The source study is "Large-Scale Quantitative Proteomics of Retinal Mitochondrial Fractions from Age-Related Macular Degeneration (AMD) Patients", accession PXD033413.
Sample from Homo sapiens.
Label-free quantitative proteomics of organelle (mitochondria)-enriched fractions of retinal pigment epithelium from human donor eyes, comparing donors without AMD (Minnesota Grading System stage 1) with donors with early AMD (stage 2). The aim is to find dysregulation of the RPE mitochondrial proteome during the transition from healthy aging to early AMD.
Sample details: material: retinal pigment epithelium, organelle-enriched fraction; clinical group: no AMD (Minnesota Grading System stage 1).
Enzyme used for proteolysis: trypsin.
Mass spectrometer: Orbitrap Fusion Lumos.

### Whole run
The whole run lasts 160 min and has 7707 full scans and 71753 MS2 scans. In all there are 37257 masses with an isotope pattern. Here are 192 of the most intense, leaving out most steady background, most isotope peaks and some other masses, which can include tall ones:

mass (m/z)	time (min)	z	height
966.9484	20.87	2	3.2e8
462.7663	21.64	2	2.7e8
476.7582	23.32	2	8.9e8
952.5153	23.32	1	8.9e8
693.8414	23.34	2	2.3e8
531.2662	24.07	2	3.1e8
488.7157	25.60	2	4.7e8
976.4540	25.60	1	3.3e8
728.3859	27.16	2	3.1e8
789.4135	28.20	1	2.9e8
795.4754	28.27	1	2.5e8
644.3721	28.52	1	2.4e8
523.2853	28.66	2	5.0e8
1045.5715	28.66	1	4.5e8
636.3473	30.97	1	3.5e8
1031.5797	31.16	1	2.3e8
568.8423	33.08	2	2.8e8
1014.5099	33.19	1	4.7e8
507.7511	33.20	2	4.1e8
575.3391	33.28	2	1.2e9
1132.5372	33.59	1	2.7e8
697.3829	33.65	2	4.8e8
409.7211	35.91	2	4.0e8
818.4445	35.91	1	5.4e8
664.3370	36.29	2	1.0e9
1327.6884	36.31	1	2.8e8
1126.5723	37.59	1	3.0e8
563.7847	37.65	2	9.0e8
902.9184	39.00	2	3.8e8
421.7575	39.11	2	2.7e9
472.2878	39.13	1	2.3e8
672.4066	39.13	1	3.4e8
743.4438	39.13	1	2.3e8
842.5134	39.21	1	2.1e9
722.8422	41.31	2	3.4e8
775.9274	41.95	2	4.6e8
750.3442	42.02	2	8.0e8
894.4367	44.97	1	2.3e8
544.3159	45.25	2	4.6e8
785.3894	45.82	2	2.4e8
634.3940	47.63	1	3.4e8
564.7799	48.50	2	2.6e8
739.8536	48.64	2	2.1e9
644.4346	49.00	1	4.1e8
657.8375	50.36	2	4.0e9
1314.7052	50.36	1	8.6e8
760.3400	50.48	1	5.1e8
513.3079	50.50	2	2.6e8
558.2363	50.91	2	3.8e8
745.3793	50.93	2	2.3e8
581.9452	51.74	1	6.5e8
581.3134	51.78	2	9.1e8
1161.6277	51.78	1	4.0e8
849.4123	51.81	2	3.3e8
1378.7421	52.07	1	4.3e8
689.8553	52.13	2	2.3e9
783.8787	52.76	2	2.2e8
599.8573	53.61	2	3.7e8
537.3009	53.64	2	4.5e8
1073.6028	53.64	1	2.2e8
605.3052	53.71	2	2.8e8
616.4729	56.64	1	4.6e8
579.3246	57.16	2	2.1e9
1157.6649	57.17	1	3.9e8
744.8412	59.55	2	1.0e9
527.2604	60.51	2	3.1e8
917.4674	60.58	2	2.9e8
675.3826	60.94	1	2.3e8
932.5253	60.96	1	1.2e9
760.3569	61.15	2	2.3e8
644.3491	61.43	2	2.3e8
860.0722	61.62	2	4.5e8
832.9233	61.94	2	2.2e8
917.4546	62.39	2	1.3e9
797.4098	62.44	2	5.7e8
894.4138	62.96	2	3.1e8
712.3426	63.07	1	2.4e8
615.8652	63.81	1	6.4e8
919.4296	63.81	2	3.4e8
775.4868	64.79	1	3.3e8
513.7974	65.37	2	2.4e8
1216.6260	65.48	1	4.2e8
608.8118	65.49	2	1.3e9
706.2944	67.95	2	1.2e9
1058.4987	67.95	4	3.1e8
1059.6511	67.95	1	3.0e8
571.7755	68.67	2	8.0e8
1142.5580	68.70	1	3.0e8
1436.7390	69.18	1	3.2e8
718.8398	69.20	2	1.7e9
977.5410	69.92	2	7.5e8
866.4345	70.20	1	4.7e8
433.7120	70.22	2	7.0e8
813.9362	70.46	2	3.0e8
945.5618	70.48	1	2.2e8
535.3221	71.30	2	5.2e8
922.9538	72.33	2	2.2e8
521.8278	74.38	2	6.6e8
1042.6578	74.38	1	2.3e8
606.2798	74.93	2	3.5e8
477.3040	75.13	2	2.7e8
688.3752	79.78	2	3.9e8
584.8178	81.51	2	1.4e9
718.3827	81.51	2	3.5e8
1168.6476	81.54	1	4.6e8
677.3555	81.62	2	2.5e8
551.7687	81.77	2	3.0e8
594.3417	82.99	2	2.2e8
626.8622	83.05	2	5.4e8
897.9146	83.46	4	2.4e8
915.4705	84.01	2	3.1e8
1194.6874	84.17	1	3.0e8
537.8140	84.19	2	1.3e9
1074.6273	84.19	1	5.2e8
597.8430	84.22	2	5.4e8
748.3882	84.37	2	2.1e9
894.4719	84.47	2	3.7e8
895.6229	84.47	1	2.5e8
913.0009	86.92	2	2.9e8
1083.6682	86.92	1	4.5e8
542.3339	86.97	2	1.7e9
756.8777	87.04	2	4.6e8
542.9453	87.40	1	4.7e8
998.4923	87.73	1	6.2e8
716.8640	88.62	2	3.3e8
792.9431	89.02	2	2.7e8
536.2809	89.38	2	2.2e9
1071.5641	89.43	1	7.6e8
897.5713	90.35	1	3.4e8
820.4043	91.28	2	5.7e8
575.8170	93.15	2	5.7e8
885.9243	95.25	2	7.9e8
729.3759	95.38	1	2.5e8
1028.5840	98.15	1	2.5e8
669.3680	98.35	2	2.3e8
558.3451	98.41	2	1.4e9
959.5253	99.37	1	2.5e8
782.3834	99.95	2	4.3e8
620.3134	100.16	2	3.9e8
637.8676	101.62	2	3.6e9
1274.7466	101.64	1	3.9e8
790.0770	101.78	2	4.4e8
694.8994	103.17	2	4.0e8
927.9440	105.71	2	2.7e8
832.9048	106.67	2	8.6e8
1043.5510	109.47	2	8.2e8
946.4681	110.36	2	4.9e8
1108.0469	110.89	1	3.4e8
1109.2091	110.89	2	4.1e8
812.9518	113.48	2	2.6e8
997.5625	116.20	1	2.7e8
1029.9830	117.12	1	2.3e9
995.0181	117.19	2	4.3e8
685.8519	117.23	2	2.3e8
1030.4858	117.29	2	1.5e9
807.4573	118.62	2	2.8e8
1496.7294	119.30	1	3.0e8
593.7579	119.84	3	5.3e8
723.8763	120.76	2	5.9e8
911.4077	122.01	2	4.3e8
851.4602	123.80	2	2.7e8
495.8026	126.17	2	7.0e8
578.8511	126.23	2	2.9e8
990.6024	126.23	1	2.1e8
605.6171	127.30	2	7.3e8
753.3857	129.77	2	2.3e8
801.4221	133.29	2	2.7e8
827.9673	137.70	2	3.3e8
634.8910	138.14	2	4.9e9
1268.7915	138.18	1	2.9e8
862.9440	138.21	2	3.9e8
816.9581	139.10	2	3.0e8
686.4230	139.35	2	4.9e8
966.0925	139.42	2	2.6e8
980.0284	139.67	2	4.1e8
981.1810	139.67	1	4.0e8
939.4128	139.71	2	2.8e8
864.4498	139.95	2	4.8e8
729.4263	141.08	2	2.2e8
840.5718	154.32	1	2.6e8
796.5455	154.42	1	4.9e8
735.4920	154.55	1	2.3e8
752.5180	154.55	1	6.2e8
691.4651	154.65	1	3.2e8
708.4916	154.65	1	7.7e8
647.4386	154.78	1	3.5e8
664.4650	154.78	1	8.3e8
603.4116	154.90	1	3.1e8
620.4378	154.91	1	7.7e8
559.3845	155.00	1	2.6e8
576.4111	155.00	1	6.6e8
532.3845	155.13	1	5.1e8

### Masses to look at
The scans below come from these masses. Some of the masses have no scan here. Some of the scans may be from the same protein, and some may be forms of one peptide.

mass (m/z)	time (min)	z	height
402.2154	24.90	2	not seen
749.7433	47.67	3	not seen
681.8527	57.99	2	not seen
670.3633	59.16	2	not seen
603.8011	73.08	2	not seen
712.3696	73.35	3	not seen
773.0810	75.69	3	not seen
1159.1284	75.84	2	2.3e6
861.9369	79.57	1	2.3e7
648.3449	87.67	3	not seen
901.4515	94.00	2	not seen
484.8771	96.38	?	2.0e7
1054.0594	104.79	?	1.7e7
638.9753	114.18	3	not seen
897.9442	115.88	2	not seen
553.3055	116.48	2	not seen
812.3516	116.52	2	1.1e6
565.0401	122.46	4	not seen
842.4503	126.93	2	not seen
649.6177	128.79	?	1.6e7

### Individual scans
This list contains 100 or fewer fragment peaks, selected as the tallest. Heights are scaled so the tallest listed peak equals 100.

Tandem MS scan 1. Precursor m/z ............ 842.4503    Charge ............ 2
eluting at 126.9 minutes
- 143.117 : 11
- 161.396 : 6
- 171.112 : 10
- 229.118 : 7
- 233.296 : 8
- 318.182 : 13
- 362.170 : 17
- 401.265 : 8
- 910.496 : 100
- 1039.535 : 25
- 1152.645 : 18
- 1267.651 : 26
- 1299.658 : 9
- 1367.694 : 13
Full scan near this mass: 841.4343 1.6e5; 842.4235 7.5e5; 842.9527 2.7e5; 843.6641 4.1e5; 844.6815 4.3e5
Peak labels:
mz,ion
143.117,a2
171.112,b2
229.118,int DL
318.182,b3
362.170,int FVD
910.496,y8
1039.535,y9
1152.645,y10
1267.651,y11
Putative peptide: AVFVDLEPTVID[Dehydrated]EVR
Match confidence: low, 50%
Other possibilities: AVFVDLEPT[Dehydrated]VIDEVR, very low, 25%; AVFVDLEPTVIDE[Dehydrated]VR, very low, 15%
The peaks do not settle the modification site.
Protein: Tubulin alpha-1A chain (TUBA1A, Q71U36) (or a close relative)

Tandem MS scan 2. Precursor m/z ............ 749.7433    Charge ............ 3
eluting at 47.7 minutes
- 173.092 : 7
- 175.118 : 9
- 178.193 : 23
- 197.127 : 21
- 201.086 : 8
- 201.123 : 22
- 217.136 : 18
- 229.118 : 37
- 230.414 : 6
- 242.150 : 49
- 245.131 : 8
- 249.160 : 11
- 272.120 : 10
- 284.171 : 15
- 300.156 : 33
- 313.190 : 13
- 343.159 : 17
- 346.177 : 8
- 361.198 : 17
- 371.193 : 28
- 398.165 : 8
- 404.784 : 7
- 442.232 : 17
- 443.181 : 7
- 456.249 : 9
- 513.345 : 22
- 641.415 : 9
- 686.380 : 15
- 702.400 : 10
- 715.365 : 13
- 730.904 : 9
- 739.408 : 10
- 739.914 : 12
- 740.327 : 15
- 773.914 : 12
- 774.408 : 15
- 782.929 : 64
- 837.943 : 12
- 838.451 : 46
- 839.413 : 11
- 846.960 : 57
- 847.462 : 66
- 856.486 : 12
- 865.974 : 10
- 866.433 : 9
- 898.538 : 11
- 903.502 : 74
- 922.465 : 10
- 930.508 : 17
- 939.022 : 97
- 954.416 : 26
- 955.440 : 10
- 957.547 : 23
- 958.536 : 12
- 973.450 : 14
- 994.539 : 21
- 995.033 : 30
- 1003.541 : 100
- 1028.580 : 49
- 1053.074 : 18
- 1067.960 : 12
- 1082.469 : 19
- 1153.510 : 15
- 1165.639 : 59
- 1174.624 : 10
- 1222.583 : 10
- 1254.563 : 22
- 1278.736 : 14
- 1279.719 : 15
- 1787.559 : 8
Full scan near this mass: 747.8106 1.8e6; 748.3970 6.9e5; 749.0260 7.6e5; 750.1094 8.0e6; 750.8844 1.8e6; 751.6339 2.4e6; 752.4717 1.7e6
Peak labels:
mz,ion
173.092,int AT
201.086,int EA
201.123,int VE-CO
229.118,int VE
242.150,b3
300.156,int AVE
371.193,b4
442.232,b5
513.345,y4
641.415,y5
730.904,y13-NH3++
739.408,y13++
739.914,y13++ iso1
782.929,y14++
838.451,y15-NH3++
846.960,y15++
847.462,y15++ iso1
903.502,y16++
930.508,y17-NH3++
939.022,y17++
957.547,y8
994.539,y18-H2O++
995.033,y18-NH3++
1003.541,y18++
1028.580,y9
1053.074,y19++
1165.639,y10
1278.736,y11
Putative peptide: AAVEALQSQALHATSQQPLRK
Match confidence: very high, 99%
Other possibilities: none
Protein: Septin-8 (SEPTIN8, Q92599)
Likely co-fragmented peptide: MLTAQDVSYDEAR (2+, m/z 749.84): y1 175.118, b2 245.131, b3 346.177, y8 954.416, y9 1082.469, y10 1153.510, y11 1254.563

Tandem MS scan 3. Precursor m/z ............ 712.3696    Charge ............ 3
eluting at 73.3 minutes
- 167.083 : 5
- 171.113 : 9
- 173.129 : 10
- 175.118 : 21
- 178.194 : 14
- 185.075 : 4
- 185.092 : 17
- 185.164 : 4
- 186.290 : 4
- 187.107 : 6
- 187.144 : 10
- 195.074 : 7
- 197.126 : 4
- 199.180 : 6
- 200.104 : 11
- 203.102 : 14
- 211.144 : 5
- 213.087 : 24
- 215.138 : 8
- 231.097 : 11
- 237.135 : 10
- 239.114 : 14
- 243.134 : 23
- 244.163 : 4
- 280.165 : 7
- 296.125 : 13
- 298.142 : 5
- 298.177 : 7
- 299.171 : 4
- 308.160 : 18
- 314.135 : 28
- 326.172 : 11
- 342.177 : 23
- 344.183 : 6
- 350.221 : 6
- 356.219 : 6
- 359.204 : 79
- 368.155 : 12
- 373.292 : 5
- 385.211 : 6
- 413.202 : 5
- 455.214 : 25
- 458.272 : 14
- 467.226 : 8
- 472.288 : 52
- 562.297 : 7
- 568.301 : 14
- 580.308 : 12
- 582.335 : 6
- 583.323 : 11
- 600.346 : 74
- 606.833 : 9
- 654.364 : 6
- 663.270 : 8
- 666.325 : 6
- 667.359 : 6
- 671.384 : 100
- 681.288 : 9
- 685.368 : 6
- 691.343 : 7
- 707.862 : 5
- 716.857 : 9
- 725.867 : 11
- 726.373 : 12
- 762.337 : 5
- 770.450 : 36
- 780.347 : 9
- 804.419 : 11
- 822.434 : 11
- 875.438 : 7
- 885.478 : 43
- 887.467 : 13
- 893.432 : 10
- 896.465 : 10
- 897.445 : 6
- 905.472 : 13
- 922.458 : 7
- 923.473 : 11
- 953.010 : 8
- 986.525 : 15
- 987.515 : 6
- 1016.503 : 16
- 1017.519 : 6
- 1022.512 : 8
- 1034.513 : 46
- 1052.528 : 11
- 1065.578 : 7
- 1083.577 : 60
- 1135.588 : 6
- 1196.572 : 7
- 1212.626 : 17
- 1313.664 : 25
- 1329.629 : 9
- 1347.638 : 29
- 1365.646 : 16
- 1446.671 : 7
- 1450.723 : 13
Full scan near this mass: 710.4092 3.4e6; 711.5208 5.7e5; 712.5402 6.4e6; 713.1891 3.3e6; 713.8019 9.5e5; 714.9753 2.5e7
Peak labels:
mz,ion
167.083,int PS-H2O
171.113,int VA
175.118,y1
185.092,int PS
187.144,int TI-CO
197.126,int TI-H2O
200.104,int AQ
203.102,a2
211.144,int LP
213.087,b2-H2O
215.138,int TI
231.097,b2
237.135,int VH
239.114,int HT
243.134,int IE
280.165,int LPS-H2O
296.125,int PTD-H2O
298.177,int LPS
299.171,int VAQ
314.135,int PTD
326.172,b3-H2O
342.177,y3-NH3
344.183,b3
350.221,int LVH
356.219,int IEL
359.204,y3
368.155,int HTE
413.202,int PTDV
455.214,b4-H2O
467.226,int VHTE
472.288,y4
568.301,b5-H2O
582.335,y5-H2O
583.323,y5-NH3
600.346,y5
667.359,b6-H2O
671.384,y6
685.368,b6
716.857,y13-H2O++
725.867,y13++
726.373,y13++ iso1
770.450,y7
804.419,b7-H2O
822.434,b7
885.478,y8
887.467,y16-H2O++
896.465,y16++
905.472,b8-H2O
923.473,b8
953.010,y17++
986.525,y9
1034.513,b9-H2O
1052.528,b9
1065.578,y10-H2O
1083.577,y10
1212.626,y11
1313.664,y12
1347.638,b12-H2O
1365.646,b12
1450.723,y13
Putative peptide: ETIELVHTEPTDVAQLPSR
Match confidence: very high, 99%
Other possibilities: none
Protein: Twinfilin-2 (TWF2, Q6IBS0)

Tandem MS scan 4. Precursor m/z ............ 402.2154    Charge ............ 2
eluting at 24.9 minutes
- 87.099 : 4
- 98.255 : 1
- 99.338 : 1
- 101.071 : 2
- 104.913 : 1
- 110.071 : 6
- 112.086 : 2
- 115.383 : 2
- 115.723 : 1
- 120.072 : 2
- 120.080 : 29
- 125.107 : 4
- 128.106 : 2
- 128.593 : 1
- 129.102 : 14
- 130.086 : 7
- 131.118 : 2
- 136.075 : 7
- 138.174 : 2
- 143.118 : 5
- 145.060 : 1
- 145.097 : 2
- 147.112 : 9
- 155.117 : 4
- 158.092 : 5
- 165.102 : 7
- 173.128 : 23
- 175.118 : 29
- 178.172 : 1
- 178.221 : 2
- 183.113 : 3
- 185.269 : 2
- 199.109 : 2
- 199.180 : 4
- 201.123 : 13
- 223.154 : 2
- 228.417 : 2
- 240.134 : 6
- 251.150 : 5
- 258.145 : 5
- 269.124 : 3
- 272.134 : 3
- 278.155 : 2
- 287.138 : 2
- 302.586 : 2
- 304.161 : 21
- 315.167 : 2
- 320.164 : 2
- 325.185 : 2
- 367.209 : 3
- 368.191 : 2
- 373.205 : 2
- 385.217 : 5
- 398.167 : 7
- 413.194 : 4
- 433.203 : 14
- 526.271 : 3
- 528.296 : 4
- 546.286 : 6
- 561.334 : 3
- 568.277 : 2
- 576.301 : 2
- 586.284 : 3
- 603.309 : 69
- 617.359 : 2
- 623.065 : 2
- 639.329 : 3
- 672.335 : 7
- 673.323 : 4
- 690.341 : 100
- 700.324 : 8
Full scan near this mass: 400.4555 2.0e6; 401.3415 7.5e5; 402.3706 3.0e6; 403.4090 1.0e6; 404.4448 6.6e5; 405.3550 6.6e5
Peak labels:
mz,ion
112.086,imm R-NH3
145.060,int SG
158.092,y1-NH3
173.128,a2
175.118,y1
183.113,b2-H2O
201.123,b2
240.134,b3-H2O
258.145,b3
304.161,y2
433.203,y3
546.286,y4
586.284,y5-NH3
603.309,y5
672.335,y6-H2O
690.341,y6
Putative peptide: LSGIEER
Match confidence: very high, 99%
Other possibilities: none
Protein: Spectrin beta chain, non-erythrocytic 1 (SPTBN1, Q01082)

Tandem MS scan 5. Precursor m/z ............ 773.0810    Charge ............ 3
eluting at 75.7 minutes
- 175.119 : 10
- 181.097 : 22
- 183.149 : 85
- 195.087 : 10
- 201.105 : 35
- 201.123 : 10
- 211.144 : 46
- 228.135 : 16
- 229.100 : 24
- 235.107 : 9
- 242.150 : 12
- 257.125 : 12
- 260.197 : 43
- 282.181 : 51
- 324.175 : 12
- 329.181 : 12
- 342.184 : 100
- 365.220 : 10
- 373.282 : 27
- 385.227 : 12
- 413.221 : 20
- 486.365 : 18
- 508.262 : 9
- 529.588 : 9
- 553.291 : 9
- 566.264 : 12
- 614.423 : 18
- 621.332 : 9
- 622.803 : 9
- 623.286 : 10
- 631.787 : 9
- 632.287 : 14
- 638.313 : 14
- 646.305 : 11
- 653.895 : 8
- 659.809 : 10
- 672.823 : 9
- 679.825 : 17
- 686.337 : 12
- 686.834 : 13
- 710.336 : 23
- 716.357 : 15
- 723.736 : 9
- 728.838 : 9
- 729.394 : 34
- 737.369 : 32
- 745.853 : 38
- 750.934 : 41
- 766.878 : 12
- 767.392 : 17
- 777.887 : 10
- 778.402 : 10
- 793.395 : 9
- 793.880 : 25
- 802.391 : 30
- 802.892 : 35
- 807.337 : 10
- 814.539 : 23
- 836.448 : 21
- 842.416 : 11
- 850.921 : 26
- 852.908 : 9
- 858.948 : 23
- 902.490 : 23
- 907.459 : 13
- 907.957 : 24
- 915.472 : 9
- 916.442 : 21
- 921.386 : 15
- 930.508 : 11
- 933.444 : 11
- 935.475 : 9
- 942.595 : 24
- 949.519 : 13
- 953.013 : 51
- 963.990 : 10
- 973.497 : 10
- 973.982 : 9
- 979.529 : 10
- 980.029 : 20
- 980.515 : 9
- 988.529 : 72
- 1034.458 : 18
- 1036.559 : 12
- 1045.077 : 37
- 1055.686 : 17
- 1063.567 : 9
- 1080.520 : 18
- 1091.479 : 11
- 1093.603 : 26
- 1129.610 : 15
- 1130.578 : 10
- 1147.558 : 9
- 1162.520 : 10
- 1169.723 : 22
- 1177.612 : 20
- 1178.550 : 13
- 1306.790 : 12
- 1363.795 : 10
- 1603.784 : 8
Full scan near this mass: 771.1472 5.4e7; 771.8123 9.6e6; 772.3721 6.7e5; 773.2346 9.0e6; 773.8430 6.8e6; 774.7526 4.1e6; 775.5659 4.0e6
Peak labels:
mz,ion
183.149,int PL-CO
195.087,int HG
201.105,a2
201.123,int TV
211.144,int PL
228.135,int NL
229.100,b2
242.150,int LQ
260.197,y2
282.181,int PLA
324.175,b3-H2O
329.181,int QTV
342.184,b3
373.282,y3
385.227,a4
413.221,b4
486.365,y4
614.423,y5
631.787,b12++
653.895,y11++
750.934,y13++
793.880,b15-H2O++
814.539,y7
902.490,y16++
916.442,b17++
942.595,y8
953.013,y17++
979.529,y18-H2O++
980.029,y18-NH3++
988.529,y18++
1036.559,y19-NH3++
1045.077,y19++
1055.686,y9
1093.603,y20++
1169.723,y10
1306.790,y11
1363.795,y12
Putative peptide: MPLATSTDHGHNLQTVQLLIK
Match confidence: very high, 99%
Other possibilities: none
Protein: Spectrin beta chain, non-erythrocytic 1 (SPTBN1, Q01082)

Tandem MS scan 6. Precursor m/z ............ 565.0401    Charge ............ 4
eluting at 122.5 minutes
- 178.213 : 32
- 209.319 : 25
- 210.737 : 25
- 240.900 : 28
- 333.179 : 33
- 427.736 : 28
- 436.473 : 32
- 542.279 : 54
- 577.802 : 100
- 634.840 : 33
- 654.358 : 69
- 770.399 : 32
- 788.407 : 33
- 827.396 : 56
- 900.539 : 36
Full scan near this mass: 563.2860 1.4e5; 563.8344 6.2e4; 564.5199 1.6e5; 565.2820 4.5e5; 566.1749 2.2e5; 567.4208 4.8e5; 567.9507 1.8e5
Peak labels:
mz,ion
333.179,y3
542.279,y10++
577.802,y11++
654.358,y6
827.396,b8
Putative peptide: FEHSLGVGYLAGC[Carbamidomethyl]LVHALGEK
Match confidence: high, 90%
Other possibilities: none
Protein: Deoxynucleoside triphosphate triphosphohydrolase SAMHD1 (SAMHD1, Q9Y3Z3)

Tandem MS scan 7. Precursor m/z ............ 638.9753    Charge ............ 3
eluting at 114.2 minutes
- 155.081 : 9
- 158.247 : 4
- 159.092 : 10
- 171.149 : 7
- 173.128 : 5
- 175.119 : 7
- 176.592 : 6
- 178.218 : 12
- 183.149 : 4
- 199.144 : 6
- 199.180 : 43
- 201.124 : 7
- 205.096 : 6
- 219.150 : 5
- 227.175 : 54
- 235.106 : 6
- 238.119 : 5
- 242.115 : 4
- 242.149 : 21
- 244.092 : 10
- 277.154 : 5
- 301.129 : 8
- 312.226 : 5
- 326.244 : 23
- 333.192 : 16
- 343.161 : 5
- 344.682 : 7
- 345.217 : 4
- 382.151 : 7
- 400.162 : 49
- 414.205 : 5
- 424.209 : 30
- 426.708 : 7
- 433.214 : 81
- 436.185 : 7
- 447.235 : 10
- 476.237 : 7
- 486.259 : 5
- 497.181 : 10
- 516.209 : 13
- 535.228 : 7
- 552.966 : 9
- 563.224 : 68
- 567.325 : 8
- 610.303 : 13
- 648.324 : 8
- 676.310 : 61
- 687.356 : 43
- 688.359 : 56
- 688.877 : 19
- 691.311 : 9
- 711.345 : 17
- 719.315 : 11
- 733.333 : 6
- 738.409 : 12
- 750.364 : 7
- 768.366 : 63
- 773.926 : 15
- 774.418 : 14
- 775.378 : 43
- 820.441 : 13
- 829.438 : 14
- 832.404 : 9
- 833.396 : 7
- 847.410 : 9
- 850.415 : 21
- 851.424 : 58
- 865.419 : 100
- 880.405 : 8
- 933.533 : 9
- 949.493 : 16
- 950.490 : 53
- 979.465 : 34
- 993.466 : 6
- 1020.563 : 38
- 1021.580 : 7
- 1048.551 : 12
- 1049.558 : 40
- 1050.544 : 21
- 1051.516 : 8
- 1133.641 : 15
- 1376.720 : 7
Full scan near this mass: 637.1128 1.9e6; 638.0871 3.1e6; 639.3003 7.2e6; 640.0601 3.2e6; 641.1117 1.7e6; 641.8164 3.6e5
Peak labels:
mz,ion
155.081,int PG
159.092,imm W
205.096,int FG
235.106,a2
277.154,int YI
301.129,int HY
333.192,y2
382.151,b3-H2O
400.162,b3
424.209,y7-H2O++
433.214,y7++
436.185,int GTYN
447.235,y3
535.228,a4
563.224,b4
610.303,y4
676.310,b5
711.345,y5
719.315,int PGTYNW
750.364,y6-H2O
768.366,y6
775.378,b6
847.410,y7-H2O
865.419,y7
979.465,b8
Putative peptide: DFHYIVFGAPGTYNWK
Match confidence: very high, 99%
Other possibilities: none
Protein: Integrin alpha-6 (ITGA6, P23229)
Likely co-fragmented peptide: LLVVYPWTQR (2+, m/z 637.86): y1 175.119, b2 227.175, b3 326.244, y5 687.356, y6 850.415, y7 949.493, y8 1048.551

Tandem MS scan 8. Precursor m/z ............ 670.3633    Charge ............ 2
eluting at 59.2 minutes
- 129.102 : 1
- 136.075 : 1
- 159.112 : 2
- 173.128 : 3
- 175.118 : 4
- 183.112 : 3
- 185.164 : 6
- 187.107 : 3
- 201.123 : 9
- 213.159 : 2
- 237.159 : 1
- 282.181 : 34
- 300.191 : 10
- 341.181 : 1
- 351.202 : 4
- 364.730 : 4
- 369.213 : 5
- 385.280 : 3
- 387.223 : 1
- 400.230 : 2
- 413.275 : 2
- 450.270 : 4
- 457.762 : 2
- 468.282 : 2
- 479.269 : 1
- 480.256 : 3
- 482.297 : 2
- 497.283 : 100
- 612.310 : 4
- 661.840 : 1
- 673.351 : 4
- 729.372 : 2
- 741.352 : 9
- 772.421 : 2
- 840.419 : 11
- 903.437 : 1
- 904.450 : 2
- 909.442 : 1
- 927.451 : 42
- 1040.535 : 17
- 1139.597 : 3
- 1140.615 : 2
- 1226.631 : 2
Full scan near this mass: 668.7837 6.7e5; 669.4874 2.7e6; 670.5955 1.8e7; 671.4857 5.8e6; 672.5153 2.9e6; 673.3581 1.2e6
Peak labels:
mz,ion
159.112,int SV-CO
173.128,a2
175.118,y1
183.112,b2-H2O
185.164,int VI-CO
187.107,int SV
201.123,b2
213.159,int VI
282.181,b3-H2O
300.191,b3
385.280,a4
387.223,int SVIS
400.230,y3
413.275,b4
479.269,y4-H2O
480.256,y4-NH3
482.297,b5-H2O
497.283,y4
612.310,y5
741.352,y6
840.419,y7
909.442,y8-H2O
927.451,y8
1040.535,y9
1139.597,y10
1226.631,y11
Putative peptide: LSVISVEDPPQR
Match confidence: very high, 99%
Other possibilities: none
Protein: Electron transfer flavoprotein subunit beta (ETFB, P38117)

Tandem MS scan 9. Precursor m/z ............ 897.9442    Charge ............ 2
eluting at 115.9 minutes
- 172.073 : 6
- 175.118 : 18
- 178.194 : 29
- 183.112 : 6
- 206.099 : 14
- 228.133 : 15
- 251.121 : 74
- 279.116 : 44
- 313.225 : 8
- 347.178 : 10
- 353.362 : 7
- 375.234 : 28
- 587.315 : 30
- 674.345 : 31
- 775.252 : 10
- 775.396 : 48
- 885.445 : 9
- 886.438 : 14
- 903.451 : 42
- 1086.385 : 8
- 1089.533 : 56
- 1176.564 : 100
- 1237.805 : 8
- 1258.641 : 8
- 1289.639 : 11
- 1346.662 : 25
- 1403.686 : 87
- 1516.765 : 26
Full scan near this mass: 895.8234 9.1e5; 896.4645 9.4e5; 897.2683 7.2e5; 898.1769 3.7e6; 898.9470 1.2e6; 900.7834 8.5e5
Peak labels:
mz,ion
175.118,y1
228.133,int IGG
251.121,a2
279.116,b2
375.234,y3
587.315,y5
674.345,y6
775.396,y7
885.445,y8-H2O
886.438,y8-NH3
903.451,y8
1089.533,y9
1176.564,y10
1289.639,y11
1346.662,y12
1403.686,y13
1516.765,y14
Putative peptide: MFIGGLSWQTSPDSLR
Match confidence: very high, 99%
Other possibilities: none
Protein: RNA-binding protein Musashi homolog 2 (MSI2, Q96DH6)

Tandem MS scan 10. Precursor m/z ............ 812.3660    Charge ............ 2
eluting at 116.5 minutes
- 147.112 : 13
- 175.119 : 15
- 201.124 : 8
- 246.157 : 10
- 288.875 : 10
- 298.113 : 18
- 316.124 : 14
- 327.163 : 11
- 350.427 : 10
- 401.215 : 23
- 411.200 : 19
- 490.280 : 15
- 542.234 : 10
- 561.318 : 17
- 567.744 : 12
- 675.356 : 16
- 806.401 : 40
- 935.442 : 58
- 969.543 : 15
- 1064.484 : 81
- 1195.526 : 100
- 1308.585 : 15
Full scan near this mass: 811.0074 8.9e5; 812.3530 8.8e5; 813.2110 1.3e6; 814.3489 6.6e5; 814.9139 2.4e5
Peak labels:
mz,ion
175.119,y1
246.157,y2
298.113,b5-H2O
316.124,b5
411.200,b6-H2O
490.280,y4
542.234,b7-H2O
561.318,y5
675.356,y6
806.401,y7
935.442,y8
1064.484,y9
1195.526,y10
Putative peptide: SGGGGLMEEMNAMLAR
Match confidence: very high, 99%
Other possibilities: none
Protein: Vasodilator-stimulated phosphoprotein (VASP, P50552)

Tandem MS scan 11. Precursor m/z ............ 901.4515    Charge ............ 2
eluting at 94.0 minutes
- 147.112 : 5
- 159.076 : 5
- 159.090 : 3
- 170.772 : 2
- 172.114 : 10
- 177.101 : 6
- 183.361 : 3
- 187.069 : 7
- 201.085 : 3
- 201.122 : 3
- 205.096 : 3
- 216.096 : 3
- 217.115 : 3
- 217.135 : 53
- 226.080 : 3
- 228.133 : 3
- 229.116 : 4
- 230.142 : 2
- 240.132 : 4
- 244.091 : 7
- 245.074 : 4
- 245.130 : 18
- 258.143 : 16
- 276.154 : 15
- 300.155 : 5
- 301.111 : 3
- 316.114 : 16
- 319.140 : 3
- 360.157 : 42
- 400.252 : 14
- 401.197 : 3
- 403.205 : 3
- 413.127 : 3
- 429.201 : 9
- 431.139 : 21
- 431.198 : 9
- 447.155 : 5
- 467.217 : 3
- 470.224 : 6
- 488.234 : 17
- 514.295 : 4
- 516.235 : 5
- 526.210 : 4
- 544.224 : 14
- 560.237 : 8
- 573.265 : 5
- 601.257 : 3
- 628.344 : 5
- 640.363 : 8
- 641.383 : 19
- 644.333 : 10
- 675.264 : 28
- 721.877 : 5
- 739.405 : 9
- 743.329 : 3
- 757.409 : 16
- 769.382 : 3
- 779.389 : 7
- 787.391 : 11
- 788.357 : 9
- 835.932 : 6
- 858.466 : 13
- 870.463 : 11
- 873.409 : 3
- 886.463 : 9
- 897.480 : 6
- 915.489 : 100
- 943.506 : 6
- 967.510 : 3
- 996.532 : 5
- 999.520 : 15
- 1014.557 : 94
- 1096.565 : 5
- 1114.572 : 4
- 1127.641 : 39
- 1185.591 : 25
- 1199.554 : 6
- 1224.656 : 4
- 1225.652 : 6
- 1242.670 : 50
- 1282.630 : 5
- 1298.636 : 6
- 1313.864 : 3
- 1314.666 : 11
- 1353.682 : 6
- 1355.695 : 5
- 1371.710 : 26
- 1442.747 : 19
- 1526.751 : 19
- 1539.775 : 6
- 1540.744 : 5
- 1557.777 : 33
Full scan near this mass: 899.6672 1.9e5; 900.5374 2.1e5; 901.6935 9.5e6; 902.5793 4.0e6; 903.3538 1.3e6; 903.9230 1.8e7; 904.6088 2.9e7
Peak labels: nothing assigned
Putative peptide: unknown

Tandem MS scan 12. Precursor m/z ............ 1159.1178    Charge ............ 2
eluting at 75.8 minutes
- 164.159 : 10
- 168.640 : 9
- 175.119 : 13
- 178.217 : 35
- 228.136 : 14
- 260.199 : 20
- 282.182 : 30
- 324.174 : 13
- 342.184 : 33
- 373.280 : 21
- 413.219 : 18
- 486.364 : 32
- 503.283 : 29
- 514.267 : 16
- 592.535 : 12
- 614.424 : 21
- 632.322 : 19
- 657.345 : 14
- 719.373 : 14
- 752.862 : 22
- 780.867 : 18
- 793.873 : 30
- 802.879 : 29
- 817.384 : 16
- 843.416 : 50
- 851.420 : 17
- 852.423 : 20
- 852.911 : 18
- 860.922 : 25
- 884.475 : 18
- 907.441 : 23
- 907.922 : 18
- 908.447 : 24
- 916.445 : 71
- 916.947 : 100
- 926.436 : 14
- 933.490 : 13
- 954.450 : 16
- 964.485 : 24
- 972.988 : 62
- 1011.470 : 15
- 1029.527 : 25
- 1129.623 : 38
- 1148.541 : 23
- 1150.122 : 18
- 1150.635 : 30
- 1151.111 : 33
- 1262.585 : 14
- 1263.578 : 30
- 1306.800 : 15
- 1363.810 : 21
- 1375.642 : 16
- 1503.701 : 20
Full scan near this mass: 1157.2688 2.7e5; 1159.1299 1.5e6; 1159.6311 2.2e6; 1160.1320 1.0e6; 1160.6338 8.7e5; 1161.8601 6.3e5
Same neutral mass as scan 5, in a different charge state and at about the same time. Shared peaks include scan 5's b4, b17++, y2, y3, y4, y5, y11 and y12.
Peak labels:
mz,ion
228.136,int NL
260.199,y2
282.182,int PLA
324.174,b3-H2O
342.184,b3
373.280,y3
413.219,b4
486.364,y4
514.267,b5
614.424,y5
793.873,b15-H2O++
802.879,b15++
817.384,b8
843.416,b16-H2O++
852.423,b16++
907.441,b17-H2O++
907.922,b17-NH3++
916.445,b17++
916.947,b17++ iso1
926.436,a9
954.450,b9
964.485,b18-NH3++
972.988,b18++
1011.470,b10
1029.527,b19++
1150.122,precursor-H2O++
1306.800,y11
1363.810,y12
1375.642,b13
1503.701,b14
Putative peptide: MPLATSTDHGHNLQTVQLLIK
Match confidence: very high, 99%
Other possibilities: none
Protein: Spectrin beta chain, non-erythrocytic 1 (SPTBN1, Q01082)

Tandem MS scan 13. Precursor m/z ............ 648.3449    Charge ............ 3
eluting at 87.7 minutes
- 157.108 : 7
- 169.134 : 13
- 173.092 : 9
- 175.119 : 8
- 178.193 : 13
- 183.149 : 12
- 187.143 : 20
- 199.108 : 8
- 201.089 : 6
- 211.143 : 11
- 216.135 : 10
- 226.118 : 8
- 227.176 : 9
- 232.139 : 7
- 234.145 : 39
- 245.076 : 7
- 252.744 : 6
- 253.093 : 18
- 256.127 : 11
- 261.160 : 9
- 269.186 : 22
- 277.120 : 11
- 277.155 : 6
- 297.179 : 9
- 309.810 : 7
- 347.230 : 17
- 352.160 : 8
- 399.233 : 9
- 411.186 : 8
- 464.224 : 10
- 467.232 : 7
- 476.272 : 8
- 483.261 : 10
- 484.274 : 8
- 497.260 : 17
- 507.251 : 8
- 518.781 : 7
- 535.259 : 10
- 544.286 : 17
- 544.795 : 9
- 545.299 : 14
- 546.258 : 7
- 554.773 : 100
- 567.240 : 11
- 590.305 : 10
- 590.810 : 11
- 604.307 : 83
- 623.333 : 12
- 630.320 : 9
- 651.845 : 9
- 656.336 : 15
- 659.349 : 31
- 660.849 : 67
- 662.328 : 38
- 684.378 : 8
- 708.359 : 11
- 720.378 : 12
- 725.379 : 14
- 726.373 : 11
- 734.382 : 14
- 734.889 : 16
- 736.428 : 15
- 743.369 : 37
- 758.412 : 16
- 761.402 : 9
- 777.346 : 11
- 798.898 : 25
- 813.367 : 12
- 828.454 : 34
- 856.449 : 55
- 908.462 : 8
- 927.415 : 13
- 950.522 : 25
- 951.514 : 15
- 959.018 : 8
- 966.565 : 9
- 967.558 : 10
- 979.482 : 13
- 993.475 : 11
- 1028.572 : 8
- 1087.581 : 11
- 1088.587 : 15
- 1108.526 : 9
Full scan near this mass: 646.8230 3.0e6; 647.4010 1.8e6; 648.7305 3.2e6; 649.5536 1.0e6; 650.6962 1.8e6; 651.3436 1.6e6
Peak labels:
mz,ion
216.135,y2-H2O
234.145,y2
253.093,int HD
256.127,b4-NH3++
261.160,int LF
277.120,int FE
347.230,y3
352.160,int HDV
399.233,b3
476.272,y4
497.260,b8++
544.286,y9++
546.258,b9-NH3++
554.773,b9++
604.307,b10++
623.333,y5
651.845,b11-H2O++
656.336,b5
660.849,b11++
725.379,b12-H2O++
734.382,b12++
734.889,b12++ iso1
736.428,y6
743.369,b6
798.898,b13++
828.454,a7
856.449,b7
950.522,y8
1087.581,y9
1088.587,y9 iso1
1108.526,b9
Putative peptide: RIEEQSLHDVLFELSK
Match confidence: very high, 99%
Other possibilities: none
Protein: Phospholipid-transporting ATPase IH (ATP11A, P98196)

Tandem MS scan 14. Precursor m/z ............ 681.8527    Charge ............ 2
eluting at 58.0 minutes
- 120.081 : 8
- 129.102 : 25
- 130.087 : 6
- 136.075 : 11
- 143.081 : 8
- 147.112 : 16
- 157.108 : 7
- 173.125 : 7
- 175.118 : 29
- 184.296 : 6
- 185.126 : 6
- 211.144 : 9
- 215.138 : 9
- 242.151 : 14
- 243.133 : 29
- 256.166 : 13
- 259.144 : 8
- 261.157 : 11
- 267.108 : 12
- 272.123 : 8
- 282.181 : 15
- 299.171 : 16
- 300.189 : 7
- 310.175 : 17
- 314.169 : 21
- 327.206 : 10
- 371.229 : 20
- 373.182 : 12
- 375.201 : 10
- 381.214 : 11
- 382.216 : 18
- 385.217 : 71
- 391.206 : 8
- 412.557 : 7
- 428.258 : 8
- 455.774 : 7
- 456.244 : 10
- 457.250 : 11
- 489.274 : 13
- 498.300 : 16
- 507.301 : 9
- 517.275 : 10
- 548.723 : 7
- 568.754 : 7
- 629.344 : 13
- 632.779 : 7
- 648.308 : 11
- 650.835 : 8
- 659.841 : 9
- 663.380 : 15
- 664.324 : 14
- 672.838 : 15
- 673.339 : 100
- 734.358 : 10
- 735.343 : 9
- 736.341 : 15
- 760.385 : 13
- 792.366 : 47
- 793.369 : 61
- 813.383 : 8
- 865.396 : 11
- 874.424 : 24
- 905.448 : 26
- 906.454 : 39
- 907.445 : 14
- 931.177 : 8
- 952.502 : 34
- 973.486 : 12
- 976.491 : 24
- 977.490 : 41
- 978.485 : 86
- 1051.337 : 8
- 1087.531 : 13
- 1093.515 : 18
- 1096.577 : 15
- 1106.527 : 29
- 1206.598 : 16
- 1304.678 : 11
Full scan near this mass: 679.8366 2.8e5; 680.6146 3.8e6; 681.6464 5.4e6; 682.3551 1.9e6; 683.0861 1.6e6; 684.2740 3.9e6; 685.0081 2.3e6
Peak labels:
mz,ion
157.108,y1-H2O
175.118,y1
259.144,y2-NH3
373.182,y3-NH3
385.217,b3
489.274,y4
498.300,b4
629.344,b5
672.838,precursor-H2O++
673.339,precursor-NH3++
734.358,y6
760.385,b6
865.396,y7
874.424,b7
973.486,b8
978.485,y8
1087.531,b9
1093.515,y9
1206.598,y10
Putative peptide: RLDLMMNVNTR
Match confidence: very high, 99%
Other possibilities: none
Protein: Hydroxysteroid dehydrogenase-like protein 2 (HSDL2, Q6YN16)

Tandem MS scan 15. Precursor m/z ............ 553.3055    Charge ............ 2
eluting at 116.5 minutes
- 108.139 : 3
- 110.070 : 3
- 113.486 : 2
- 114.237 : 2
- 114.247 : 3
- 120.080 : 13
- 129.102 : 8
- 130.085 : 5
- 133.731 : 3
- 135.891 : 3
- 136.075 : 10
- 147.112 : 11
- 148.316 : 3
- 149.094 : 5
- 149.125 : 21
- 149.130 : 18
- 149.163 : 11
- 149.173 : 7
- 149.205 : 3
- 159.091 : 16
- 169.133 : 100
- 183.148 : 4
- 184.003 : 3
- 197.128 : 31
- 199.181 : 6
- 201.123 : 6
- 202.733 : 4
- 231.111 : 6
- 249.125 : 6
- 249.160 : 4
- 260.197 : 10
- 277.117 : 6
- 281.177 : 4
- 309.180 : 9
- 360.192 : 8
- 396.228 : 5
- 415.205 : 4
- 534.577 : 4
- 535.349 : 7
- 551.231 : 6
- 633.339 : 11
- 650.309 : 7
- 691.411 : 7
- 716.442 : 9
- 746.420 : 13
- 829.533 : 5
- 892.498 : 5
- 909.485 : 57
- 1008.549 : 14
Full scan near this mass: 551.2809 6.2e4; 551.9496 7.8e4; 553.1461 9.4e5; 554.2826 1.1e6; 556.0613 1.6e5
Peak labels:
mz,ion
129.102,y1-H2O
130.085,y1-NH3
136.075,imm Y
147.112,y1
169.133,a2
197.128,b2
260.197,y2
360.192,b3
633.339,y5
746.420,y6
909.485,y7
1008.549,y8
Putative peptide: PVYLNC[Carbamidomethyl]VLK
Match confidence: very high, 99%
Other possibilities: none
Protein: Protein transport protein Sec24C (SEC24C, P53992)

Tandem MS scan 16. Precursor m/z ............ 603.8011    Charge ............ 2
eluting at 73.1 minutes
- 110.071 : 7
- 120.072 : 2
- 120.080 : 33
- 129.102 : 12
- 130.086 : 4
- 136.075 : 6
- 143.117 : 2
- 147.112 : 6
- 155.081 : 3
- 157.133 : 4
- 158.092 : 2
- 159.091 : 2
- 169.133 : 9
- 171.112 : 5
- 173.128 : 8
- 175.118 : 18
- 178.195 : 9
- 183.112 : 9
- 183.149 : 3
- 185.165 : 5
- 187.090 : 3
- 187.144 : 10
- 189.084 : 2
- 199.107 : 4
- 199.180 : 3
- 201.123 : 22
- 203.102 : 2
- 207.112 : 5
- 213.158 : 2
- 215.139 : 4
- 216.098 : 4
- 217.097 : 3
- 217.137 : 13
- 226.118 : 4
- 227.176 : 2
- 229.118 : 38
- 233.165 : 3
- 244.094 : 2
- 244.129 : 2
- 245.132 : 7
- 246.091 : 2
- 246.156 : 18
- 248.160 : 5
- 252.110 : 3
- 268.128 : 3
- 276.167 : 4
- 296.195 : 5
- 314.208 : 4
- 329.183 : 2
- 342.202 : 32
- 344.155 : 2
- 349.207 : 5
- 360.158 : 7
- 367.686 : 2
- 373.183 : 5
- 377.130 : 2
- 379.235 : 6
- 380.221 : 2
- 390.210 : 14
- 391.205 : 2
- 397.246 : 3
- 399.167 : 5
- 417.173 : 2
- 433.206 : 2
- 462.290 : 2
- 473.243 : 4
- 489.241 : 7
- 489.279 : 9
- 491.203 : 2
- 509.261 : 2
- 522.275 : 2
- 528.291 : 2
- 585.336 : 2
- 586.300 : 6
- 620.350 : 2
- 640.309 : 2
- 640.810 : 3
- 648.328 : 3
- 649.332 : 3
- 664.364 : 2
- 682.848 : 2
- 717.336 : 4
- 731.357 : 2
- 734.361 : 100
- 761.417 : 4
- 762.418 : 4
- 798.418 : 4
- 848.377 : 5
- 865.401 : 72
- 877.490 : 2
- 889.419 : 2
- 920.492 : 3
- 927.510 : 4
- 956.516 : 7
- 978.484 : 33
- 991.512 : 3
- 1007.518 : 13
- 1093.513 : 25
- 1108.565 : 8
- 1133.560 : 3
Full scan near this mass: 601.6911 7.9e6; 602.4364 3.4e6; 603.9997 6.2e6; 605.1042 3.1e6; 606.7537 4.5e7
Compared with scan 14, this peptide measures about 156.10 Da lighter. The peaks in common include that scan's y1, y4, y6, y7, y8 and y9. Shifted by that mass: scan 14's b3 to 229.118 (b2 here), b4 to 342.202 (b3 here), b5 to 473.243 (b4 here).
Peak labels:
mz,ion
158.092,y1-NH3
175.118,y1
201.123,a2
216.098,int NT
217.137,int LM-CO
229.118,b2
245.132,int LM
246.091,int MN
276.167,y2
314.208,a3
342.202,b3
360.158,int DLM
367.686,y6++
373.183,y3-NH3
377.130,int MMN
390.210,y3
433.206,y7++
473.243,b4
489.279,y4
491.203,int DLMM
586.300,y5-NH3
717.336,y6-NH3
734.361,y6
848.377,y7-NH3
865.401,y7
978.484,y8
1093.513,y9
Putative peptide: LDLMMNVNTR
Match confidence: very high, 99%
Other possibilities: none
Protein: Hydroxysteroid dehydrogenase-like protein 2 (HSDL2, Q6YN16)

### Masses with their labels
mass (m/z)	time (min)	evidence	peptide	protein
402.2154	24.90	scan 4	LSGIEER	SPTBN1
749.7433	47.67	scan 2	AAVEALQSQALHATSQQPLRK	SEPTIN8
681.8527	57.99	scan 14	RLDLMMNVNTR	HSDL2
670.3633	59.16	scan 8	LSVISVEDPPQR	ETFB
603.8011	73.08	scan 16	LDLMMNVNTR	HSDL2
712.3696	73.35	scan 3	ETIELVHTEPTDVAQLPSR	TWF2
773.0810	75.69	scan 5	MPLATSTDHGHNLQTVQLLIK	SPTBN1
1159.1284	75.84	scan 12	MPLATSTDHGHNLQTVQLLIK	SPTBN1
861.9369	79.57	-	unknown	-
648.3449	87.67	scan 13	RIEEQSLHDVLFELSK	ATP11A
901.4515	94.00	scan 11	unknown	-
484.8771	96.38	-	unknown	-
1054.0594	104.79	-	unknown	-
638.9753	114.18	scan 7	DFHYIVFGAPGTYNWK	ITGA6
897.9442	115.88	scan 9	MFIGGLSWQTSPDSLR	MSI2
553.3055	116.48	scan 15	PVYLNC[Carbamidomethyl]VLK	SEC24C
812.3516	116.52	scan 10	SGGGGLMEEMNAMLAR	VASP
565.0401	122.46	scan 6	FEHSLGVGYLAGC[Carbamidomethyl]LVHALGEK	SAMHD1
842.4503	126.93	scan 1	AVFVDLEPTVID[Dehydrated]EVR (site uncertain)	TUBA1A (or a close relative)
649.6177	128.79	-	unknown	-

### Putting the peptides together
- Scans 4, 5 and 12: 2 peptides of Spectrin beta chain, non-erythrocytic 1 (SPTBN1, Q01082). These scans cover residues 824-830 and 1505-1525 of its 2364 residues.
- Scans 14 and 16: 2 peptides of Hydroxysteroid dehydrogenase-like protein 2 (HSDL2, Q6YN16). These scans cover residues 117-127 of its 418 residues.